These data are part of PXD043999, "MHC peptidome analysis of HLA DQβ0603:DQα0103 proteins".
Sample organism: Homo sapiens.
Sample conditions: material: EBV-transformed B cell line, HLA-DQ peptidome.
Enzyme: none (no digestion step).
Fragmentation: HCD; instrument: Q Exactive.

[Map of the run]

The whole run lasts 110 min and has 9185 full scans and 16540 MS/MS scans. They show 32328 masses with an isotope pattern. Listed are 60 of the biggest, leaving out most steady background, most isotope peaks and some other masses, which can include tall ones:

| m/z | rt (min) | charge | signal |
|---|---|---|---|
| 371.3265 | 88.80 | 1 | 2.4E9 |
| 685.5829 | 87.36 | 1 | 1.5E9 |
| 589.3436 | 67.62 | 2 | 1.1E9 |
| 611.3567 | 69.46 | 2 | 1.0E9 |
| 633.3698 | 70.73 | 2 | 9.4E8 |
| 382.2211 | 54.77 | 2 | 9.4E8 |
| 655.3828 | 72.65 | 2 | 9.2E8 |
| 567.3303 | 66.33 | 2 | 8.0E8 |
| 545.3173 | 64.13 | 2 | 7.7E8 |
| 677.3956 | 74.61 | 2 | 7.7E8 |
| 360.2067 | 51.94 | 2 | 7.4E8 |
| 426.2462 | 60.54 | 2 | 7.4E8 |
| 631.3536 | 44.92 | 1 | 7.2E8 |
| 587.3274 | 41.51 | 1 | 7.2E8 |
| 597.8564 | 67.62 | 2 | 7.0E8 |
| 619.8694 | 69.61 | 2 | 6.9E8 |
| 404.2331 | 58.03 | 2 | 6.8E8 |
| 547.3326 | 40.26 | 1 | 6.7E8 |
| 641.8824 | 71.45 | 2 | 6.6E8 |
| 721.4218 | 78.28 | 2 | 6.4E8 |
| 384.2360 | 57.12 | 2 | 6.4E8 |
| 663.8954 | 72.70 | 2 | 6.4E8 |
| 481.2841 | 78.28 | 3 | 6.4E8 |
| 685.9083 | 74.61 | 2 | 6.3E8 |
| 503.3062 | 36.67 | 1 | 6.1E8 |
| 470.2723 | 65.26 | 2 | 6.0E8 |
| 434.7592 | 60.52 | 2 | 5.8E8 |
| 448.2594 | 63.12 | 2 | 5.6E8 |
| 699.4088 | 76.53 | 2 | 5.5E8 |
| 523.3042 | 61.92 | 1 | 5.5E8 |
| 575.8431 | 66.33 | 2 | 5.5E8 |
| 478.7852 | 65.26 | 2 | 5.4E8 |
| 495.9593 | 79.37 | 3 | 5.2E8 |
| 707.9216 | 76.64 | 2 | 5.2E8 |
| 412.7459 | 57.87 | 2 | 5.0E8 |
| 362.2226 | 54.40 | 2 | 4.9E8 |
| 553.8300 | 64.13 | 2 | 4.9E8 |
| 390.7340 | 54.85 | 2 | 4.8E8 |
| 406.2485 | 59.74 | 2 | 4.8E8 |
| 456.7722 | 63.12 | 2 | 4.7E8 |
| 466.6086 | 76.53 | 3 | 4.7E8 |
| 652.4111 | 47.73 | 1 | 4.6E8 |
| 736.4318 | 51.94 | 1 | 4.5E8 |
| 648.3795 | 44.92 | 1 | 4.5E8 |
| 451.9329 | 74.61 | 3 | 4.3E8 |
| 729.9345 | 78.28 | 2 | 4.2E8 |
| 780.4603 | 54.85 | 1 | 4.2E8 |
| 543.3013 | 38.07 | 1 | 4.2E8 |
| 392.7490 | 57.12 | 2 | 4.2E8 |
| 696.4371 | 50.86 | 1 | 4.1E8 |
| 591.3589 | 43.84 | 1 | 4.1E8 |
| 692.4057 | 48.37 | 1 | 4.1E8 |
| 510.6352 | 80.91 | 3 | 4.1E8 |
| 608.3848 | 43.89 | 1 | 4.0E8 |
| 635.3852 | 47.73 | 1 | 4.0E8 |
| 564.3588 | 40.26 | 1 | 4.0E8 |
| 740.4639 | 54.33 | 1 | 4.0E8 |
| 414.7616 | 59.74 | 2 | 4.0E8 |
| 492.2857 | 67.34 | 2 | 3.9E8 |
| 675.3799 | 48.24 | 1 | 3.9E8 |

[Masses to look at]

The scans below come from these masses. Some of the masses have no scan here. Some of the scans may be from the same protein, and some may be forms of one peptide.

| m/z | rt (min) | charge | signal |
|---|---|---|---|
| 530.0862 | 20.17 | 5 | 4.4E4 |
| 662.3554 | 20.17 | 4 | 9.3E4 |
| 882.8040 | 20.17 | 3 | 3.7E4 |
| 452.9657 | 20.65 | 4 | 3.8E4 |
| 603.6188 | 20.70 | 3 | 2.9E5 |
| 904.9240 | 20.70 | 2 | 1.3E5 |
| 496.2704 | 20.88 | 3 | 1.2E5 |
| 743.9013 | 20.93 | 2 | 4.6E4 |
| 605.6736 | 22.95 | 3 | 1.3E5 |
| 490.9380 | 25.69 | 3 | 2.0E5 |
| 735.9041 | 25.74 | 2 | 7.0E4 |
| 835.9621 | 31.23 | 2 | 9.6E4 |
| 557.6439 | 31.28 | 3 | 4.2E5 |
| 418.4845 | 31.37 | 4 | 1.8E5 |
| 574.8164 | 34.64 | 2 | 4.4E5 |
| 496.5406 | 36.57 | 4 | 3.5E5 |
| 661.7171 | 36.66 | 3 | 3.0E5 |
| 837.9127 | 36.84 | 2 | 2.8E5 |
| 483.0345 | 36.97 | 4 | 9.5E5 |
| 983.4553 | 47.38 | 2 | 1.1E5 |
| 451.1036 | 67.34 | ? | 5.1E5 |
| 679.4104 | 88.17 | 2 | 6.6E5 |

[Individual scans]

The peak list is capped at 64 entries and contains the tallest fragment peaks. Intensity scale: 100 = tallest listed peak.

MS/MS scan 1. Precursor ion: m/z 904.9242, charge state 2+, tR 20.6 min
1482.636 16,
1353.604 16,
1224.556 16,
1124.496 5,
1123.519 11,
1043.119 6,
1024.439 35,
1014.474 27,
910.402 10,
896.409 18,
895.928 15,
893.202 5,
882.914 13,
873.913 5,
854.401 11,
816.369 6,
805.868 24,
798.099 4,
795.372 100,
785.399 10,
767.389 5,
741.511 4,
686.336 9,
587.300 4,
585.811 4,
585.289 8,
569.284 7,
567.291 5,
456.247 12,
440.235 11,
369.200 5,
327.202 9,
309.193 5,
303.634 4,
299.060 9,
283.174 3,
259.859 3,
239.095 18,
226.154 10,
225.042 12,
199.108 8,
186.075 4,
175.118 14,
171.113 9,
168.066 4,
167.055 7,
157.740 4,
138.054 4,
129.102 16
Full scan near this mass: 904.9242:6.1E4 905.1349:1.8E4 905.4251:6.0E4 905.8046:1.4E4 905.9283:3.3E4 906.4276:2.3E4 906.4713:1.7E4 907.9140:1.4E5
Best hit: TPKEETVNDPEEAGHR (99%)
From: Nucleolar protein 56 (NOP56, O00567)
Ions assigned: 171.11 a2; 175.12 y1; 199.11 b2; 226.15 internal-PK; 309.19 b3-18; 327.20 b3; 369.20 y3; 440.24 y4; 456.25 b4; 569.28 y5; 585.29 b5; 686.34 b6; 767.39 b7-18; 785.40 b7; 795.37 y7; 805.87 y14^2; 854.40 y15^2; 895.93 p-18^2; 896.41 p-17^2; 910.40 y8; 1014.47 b9; 1024.44 y9; 1123.52 y10; 1224.56 y11; 1353.60 y12; 1482.64 y13

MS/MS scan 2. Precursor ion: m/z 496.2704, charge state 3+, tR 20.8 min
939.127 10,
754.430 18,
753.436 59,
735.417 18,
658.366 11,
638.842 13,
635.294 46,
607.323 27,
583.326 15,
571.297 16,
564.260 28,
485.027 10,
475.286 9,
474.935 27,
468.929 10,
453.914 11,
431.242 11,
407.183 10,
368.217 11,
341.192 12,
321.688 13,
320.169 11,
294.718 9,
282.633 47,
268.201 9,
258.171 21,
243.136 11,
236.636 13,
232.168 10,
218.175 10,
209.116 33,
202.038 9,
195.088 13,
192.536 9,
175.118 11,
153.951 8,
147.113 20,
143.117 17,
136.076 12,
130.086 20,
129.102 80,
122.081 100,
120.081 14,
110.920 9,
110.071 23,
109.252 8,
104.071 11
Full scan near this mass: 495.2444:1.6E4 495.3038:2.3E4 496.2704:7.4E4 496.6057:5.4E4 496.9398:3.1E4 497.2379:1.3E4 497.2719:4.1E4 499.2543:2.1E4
Best hit: RYPM[Oxidation]AVGLNKGHK (99%)
From: Large ribosomal subunit protein eL36 (RPL36, Q9Y3U8)
Ions assigned: 110.07 imm H; 129.10 y1-18; 130.09 y1-17; 136.08 imm Y; 147.11 y1; 209.12 b3^2; 282.63 b4^2; 320.17 b2; 341.19 y3; 474.94 p-64^3; 564.26 b4; 571.30 b5-64; 583.33 y5; 635.29 b5; 753.44 y7

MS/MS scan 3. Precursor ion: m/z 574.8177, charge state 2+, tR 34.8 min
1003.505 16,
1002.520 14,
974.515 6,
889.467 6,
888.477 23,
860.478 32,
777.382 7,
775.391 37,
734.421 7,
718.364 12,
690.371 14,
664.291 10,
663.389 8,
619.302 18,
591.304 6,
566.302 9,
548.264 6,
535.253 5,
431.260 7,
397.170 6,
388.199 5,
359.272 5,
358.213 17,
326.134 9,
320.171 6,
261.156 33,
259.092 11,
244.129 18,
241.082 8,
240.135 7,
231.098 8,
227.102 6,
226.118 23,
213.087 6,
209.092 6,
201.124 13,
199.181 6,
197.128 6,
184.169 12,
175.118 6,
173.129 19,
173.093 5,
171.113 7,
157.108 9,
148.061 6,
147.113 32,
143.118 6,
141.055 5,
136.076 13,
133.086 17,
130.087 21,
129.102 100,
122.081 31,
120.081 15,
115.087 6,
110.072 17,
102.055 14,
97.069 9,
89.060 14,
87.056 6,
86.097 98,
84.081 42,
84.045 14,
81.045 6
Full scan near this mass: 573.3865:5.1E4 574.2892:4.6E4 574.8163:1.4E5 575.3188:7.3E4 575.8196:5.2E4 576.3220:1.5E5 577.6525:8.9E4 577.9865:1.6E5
Best hit: RYPMAVGLNK (95%)
From: Large ribosomal subunit protein eL36 (RPL36, Q9Y3U8)
Ions assigned: 84.08 imm K-17; 86.10 imm L/I; 87.06 imm N; 129.10 y1-18; 130.09 y1-17; 136.08 imm Y; 147.11 y1; 244.13 y2-17; 261.16 y2; 320.17 b2; 388.20 b7^2; 431.26 y4; 548.26 b4; 566.30 p-17^2; 591.30 a5; 619.30 b5; 690.37 a6; 718.36 b6; 775.39 b7; 860.48 a8; 888.48 b8; 1002.52 b9

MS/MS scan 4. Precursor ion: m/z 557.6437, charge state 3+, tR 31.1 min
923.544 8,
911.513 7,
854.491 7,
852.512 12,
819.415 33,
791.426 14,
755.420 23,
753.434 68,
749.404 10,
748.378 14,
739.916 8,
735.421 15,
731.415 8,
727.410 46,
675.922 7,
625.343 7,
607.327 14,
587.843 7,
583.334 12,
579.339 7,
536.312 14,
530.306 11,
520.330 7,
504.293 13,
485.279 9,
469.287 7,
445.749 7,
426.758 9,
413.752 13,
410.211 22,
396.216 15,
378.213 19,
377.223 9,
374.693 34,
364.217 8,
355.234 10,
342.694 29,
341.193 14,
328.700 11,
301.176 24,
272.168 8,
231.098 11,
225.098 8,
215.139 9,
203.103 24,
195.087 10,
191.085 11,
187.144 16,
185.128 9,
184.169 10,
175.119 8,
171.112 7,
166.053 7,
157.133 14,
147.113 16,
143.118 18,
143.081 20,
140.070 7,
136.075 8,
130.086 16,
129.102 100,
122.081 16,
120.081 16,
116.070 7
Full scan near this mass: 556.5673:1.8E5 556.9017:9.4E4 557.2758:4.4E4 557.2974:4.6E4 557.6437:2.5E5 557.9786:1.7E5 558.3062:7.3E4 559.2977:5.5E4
Compared with scan 2, the neutral mass is about 184.12 Da heavier. The peaks in common include that scan's y1, y3, y5 and y7. Shifted by that mass, divided by the ion's charge: scan 2's b2 to 504.29 (b4 here), b3^2 to 301.18 (b5^2 here), b4 to 748.38 (b6 here), b4^2 to 374.69 (b6^2 here), b5 to 819.42 (b7 here).
Best hit: ALRYPM[Oxidation]AVGLNKGHK (99%)
From: Large ribosomal subunit protein eL36 (RPL36, Q9Y3U8)
Ions assigned: 129.10 y1-18; 130.09 y1-17; 136.08 imm Y; 147.11 y1; 157.13 a2; 185.13 b2; 301.18 b5^2; 341.19 y3; 374.69 b6^2; 377.22 y7^2; 410.21 b7^2; 426.76 y8^2; 469.29 y4; 504.29 b4; 530.31 internal-LRYP; 536.31 p-64^3; 583.33 y5; 748.38 b6; 753.43 y7; 755.42 b7-64; 791.43 a7; 819.42 b7; 852.51 y8; 854.49 b8-64; 911.51 b9-64; 923.54 y9

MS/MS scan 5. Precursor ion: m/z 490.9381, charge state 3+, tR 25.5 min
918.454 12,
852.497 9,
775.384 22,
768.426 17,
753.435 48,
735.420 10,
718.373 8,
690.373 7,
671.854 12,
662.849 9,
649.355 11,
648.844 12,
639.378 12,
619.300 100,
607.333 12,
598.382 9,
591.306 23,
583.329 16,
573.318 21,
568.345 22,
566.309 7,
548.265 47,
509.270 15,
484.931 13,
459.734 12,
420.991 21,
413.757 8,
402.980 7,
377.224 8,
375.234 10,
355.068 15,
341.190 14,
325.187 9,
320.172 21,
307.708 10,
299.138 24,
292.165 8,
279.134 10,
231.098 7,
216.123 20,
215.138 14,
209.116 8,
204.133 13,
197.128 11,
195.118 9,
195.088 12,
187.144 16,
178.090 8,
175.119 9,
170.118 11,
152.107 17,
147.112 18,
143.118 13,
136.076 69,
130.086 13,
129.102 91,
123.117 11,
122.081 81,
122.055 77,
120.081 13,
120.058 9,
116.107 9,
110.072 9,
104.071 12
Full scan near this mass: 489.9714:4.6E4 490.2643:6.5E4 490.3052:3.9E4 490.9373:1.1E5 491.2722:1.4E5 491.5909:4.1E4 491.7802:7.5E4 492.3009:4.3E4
Compared with scan 2, this peptide measures about 16.00 Da lighter. The peaks in common include that scan's b2, b3^2, y1, y3, y5 and y7. Shifted by that mass: scan 2's b4 to 548.27, b5 to 619.30.
Best hit: RYPMAVGLNKGHK (99%)
From: Large ribosomal subunit protein eL36 (RPL36, Q9Y3U8)
Ions assigned: 110.07 imm H; 129.10 y1-18; 130.09 y1-17; 136.08 imm Y; 147.11 y1; 209.12 b3^2; 292.17 y5^2; 320.17 b2; 341.19 y3; 377.22 y7^2; 484.93 p-18^3; 548.27 b4; 566.31 y5-17; 583.33 y5; 591.31 a5; 619.30 b5; 662.85 b12^2; 690.37 a6; 718.37 b6; 753.44 y7; 775.38 b7; 852.50 y8

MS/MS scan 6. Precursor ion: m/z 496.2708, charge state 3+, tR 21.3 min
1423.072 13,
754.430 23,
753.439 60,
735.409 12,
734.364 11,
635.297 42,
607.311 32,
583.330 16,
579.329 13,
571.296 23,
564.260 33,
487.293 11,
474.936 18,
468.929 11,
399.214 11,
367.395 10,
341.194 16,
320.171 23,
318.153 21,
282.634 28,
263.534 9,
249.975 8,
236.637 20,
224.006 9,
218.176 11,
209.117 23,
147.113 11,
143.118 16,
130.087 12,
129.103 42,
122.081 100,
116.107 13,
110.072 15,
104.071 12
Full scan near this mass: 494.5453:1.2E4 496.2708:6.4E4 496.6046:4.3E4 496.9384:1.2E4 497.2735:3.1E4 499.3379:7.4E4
The same precursor as scan 2. Shared peaks include scan 2's b3^2, b4, b4^2, b5, y1, y3, y5 and y7.
Best hit: RYPM[Oxidation]AVGLNKGHK (99%)
From: Large ribosomal subunit protein eL36 (RPL36, Q9Y3U8)
Ions assigned: 110.07 imm H; 129.10 y1-18; 130.09 y1-17; 147.11 y1; 209.12 b3^2; 282.63 b4^2; 318.15 b5^2; 320.17 b2; 341.19 y3; 399.21 b3-18; 474.94 p-64^3; 564.26 b4; 571.30 b5-64; 583.33 y5; 635.30 b5; 734.36 b6; 753.44 y7

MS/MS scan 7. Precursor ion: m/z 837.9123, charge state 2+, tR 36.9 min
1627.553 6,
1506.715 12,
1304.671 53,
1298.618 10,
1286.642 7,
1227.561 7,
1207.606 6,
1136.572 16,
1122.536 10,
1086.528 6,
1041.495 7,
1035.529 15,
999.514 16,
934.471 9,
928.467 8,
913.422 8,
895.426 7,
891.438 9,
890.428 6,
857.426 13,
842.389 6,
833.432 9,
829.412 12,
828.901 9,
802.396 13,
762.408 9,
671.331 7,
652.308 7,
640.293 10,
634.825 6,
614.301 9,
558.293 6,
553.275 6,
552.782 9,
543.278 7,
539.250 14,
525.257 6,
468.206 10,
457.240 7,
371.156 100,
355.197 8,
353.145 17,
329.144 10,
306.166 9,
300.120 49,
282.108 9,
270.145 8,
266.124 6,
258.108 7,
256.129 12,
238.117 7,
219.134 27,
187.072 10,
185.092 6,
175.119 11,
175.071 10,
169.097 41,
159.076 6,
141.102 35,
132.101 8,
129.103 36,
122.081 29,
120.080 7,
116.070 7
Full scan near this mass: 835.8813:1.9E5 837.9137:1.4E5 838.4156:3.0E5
Best hit: APSDPATTTAKADAASSL (99%)
From: Golgi reassembly-stacking protein 2 (GORASP2, Q9H8Y8)
Ions assigned: 132.10 y1; 141.10 a2; 159.08 internal-AS; 169.10 b2; 175.07 internal-SS; 185.09 internal-PS; 187.07 internal-AD; 219.13 y2; 238.12 b3-18; 256.13 b3; 258.11 internal-ADA; 270.15 internal-PAT; 282.11 internal-PSD-18; 300.12 internal-PSD; 306.17 y3; 329.14 internal-ADAA; 353.15 b4-18; 371.16 b4; 468.21 b5; 539.25 b6; 543.28 internal-PATTTA; 614.30 b13^2; 640.29 b7; 762.41 y8; 802.40 y17^2; 828.90 p-18^2; 829.41 p-17^2; 833.43 y9; 842.39 b9; 895.43 b10-18; 913.42 b10; 934.47 y10; 1035.53 y11; 1136.57 y12; 1207.61 y13; 1286.64 y14-18; 1298.62 b14; 1304.67 y14; 1506.72 y16

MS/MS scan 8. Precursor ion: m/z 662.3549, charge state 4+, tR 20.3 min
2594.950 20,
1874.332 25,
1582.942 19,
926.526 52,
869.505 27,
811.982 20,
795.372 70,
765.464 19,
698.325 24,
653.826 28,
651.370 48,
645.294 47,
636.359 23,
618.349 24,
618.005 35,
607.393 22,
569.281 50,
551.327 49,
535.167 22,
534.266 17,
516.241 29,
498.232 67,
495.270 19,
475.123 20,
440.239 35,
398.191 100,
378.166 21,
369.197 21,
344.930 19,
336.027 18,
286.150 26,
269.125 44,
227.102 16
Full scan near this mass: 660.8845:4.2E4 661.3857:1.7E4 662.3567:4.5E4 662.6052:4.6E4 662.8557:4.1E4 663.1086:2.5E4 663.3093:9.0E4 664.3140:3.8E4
Compared with scan 1, this peptide measures about 837.56 Da heavier. Recurring here: scan 1's y3, y4, y5 and y7.
Best hit: IPKRKKSTPKEETVNDPEEAGHR (90%)
From: Nucleolar protein 56 (NOP56, O00567)
Ions assigned: 369.20 y3; 398.19 y7^2; 440.24 y4; 569.28 y5; 618.01 b16^3; 698.33 y6; 795.37 y7; 811.98 b14^2; 926.53 b16^2

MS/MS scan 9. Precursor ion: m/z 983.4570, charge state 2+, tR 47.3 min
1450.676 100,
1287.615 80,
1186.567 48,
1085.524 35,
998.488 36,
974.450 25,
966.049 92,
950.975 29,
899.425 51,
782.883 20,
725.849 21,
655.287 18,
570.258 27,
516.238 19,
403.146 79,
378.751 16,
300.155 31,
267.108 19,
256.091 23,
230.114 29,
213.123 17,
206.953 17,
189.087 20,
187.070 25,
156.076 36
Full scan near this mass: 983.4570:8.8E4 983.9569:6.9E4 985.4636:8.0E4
Best hit: DTGEIYTTSVTLDREEH (99%)
From: Desmoglein-2 (DSG2, Q14126)
Ions assigned: 156.08 y1; 187.07 internal-GE; 189.09 a2; 256.09 b3-18; 267.11 y2-18; 300.16 internal-GEI; 403.15 b4; 516.24 b5; 570.26 y4; 725.85 y12^2; 899.43 y7; 974.45 p-18^2; 998.49 y8; 1085.52 y9; 1186.57 y10; 1287.62 y11; 1450.68 y12

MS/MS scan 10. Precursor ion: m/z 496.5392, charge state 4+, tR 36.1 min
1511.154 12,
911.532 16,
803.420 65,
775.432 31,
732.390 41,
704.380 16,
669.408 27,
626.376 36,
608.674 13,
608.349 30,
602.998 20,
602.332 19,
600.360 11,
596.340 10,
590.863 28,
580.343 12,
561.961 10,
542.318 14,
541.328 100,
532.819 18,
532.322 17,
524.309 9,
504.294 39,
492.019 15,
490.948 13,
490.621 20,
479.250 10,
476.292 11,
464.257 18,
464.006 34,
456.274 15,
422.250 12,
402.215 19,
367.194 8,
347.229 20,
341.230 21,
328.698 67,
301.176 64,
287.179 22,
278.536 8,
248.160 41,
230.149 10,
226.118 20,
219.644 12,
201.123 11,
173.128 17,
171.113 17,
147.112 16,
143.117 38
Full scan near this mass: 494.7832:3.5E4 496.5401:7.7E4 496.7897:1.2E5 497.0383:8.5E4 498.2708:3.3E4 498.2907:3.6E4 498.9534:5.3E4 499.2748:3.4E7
Compared with scan 4, this peptide measures about 312.22 Da heavier. Shared peaks include that scan's b4, b5^2 and y1.
Best hit: ALRYPMAVGLNKGHKVTK (99%)
From: Large ribosomal subunit protein eL36 (RPL36, Q9Y3U8)
Ions assigned: 143.12 internal-AV-28; 147.11 y1; 171.11 internal-AV; 173.13 internal-VT-28; 201.12 internal-VT; 230.15 y2-18; 248.16 y2; 301.18 b5^2; 341.23 b3; 347.23 y3; 402.22 b7^2; 422.25 internal-GHKV; 456.27 y8^2; 504.29 b4; 532.32 y10-18^2; 532.82 y10-17^2; 541.33 y10^2; 590.86 y11^2; 626.38 y12^2; 669.41 y6; 732.39 b6; 775.43 a7; 803.42 b7; 911.53 y8

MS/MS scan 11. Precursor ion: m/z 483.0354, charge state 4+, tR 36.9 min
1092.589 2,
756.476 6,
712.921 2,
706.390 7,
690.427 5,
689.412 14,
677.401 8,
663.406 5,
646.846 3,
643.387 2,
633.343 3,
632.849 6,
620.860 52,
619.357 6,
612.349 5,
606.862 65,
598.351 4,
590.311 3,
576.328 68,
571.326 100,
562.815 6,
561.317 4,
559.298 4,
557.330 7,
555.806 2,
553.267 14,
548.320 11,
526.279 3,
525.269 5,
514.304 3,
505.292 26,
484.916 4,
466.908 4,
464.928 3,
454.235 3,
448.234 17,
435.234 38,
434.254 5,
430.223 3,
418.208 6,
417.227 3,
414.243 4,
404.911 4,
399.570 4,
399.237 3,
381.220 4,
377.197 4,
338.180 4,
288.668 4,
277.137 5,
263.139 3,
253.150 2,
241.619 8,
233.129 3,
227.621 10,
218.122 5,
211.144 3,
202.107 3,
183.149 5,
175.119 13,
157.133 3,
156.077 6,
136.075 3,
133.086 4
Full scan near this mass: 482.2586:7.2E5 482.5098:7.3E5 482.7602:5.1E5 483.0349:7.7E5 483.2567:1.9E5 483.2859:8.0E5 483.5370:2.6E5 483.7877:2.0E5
Best hit: KRKREELSNVLAAMRK (90%)
From: Large ribosomal subunit protein eL36 (RPL36, Q9Y3U8)
Ions assigned: 253.15 y4^2; 288.67 y5^2; 381.22 b9^3; 414.24 b6^2; 417.23 y3-17; 430.22 internal-AAMR; 434.25 y3; 505.29 y4; 514.30 b8^2; 559.30 y5-17; 562.82 b9-17^2; 571.33 b9^2; 576.33 y5; 612.35 b10-17^2; 620.86 b10^2; 677.40 b11^2; 689.41 y6; 712.92 b12^2

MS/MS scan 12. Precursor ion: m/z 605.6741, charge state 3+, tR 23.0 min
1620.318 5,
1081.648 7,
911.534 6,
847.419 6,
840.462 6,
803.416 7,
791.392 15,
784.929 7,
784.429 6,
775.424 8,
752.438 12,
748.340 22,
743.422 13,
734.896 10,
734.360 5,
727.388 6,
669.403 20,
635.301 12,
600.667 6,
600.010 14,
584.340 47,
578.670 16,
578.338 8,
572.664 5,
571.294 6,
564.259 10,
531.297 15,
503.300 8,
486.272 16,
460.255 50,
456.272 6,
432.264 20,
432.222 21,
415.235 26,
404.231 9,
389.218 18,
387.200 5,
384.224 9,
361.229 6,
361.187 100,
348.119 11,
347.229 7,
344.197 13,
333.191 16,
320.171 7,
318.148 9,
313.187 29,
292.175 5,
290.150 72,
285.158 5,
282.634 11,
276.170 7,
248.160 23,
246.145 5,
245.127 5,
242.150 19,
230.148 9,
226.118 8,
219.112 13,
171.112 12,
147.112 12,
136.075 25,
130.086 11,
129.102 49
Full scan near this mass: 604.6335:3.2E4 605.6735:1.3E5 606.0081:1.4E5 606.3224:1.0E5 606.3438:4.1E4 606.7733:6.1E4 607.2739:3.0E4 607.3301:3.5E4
Relative to scan 6, this peptide measures about 328.21 Da heavier. The peaks in common include scan 6's b2, b4, b4^2, b5, b5^2, b6 and y1. Moved by the same mass: that scan's y3 to 669.40 (y6 here), y5 to 911.53 (y8 here), y7 to 1081.65 (y10 here).
Best hit: RYPM[Oxidation]AVGLNKGHKVTK (99%)
From: Large ribosomal subunit protein eL36 (RPL36, Q9Y3U8)
Ions assigned: 129.10 y1-18; 130.09 y1-17; 136.08 imm Y; 147.11 y1; 230.15 y2-18; 248.16 y2; 282.63 b4^2; 285.16 internal-GLN; 292.18 a2; 318.15 b5^2; 320.17 b2; 347.23 y3; 384.22 internal-VGLN; 456.27 y8^2; 564.26 b4; 571.29 b5-64; 584.34 p-64^3; 635.30 b5; 669.40 y6; 727.39 b7-64; 734.36 b6; 734.90 b13^2; 775.42 b14-18^2; 784.43 b14^2; 784.93 b14^2 iso1; 791.39 b7; 911.53 y8; 1081.65 y10

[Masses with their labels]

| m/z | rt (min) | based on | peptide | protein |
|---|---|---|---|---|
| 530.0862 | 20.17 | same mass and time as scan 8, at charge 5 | IPKRKKSTPKEETVNDPEEAGHR | NOP56 |
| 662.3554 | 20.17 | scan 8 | IPKRKKSTPKEETVNDPEEAGHR | NOP56 |
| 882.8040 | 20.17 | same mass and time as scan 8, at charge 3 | IPKRKKSTPKEETVNDPEEAGHR | NOP56 |
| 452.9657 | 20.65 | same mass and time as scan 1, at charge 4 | TPKEETVNDPEEAGHR | NOP56 |
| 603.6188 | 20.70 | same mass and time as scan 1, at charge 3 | TPKEETVNDPEEAGHR | NOP56 |
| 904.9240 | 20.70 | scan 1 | TPKEETVNDPEEAGHR | NOP56 |
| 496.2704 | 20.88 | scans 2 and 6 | RYPM[Oxidation]AVGLNKGHK | RPL36 |
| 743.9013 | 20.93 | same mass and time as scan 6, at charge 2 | RYPM[Oxidation]AVGLNKGHK | RPL36 |
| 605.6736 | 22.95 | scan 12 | RYPM[Oxidation]AVGLNKGHKVTK | RPL36 |
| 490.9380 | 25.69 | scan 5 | RYPMAVGLNKGHK | RPL36 |
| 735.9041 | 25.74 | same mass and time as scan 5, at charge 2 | RYPMAVGLNKGHK | RPL36 |
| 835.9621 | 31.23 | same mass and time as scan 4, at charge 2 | ALRYPM[Oxidation]AVGLNKGHK | RPL36 |
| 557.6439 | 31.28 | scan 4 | ALRYPM[Oxidation]AVGLNKGHK | RPL36 |
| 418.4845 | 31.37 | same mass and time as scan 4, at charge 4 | ALRYPM[Oxidation]AVGLNKGHK | RPL36 |
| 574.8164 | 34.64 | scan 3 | RYPMAVGLNK | RPL36 |
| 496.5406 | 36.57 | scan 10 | ALRYPMAVGLNKGHKVTK | RPL36 |
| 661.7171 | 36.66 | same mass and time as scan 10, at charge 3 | ALRYPMAVGLNKGHKVTK | RPL36 |
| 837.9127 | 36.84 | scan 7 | APSDPATTTAKADAASSL | GORASP2 |
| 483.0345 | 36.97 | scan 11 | KRKREELSNVLAAMRK | RPL36 |
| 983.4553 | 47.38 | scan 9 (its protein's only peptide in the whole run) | DTGEIYTTSVTLDREEH | DSG2 (rests on one peptide) |
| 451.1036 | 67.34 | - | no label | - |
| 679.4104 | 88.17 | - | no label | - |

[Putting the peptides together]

- Scans 1 and 8: 2 peptides of Nucleolar protein 56 (NOP56, O00567). These scans cover residues 531-553 of its 594 residues.
- Scans 2, 3, 4, 5, 6, 10, 11 and 12: 6 peptides of Large ribosomal subunit protein eL36 (RPL36, Q9Y3U8). These scans cover residues 2-19 and 84-99 of its 105 residues.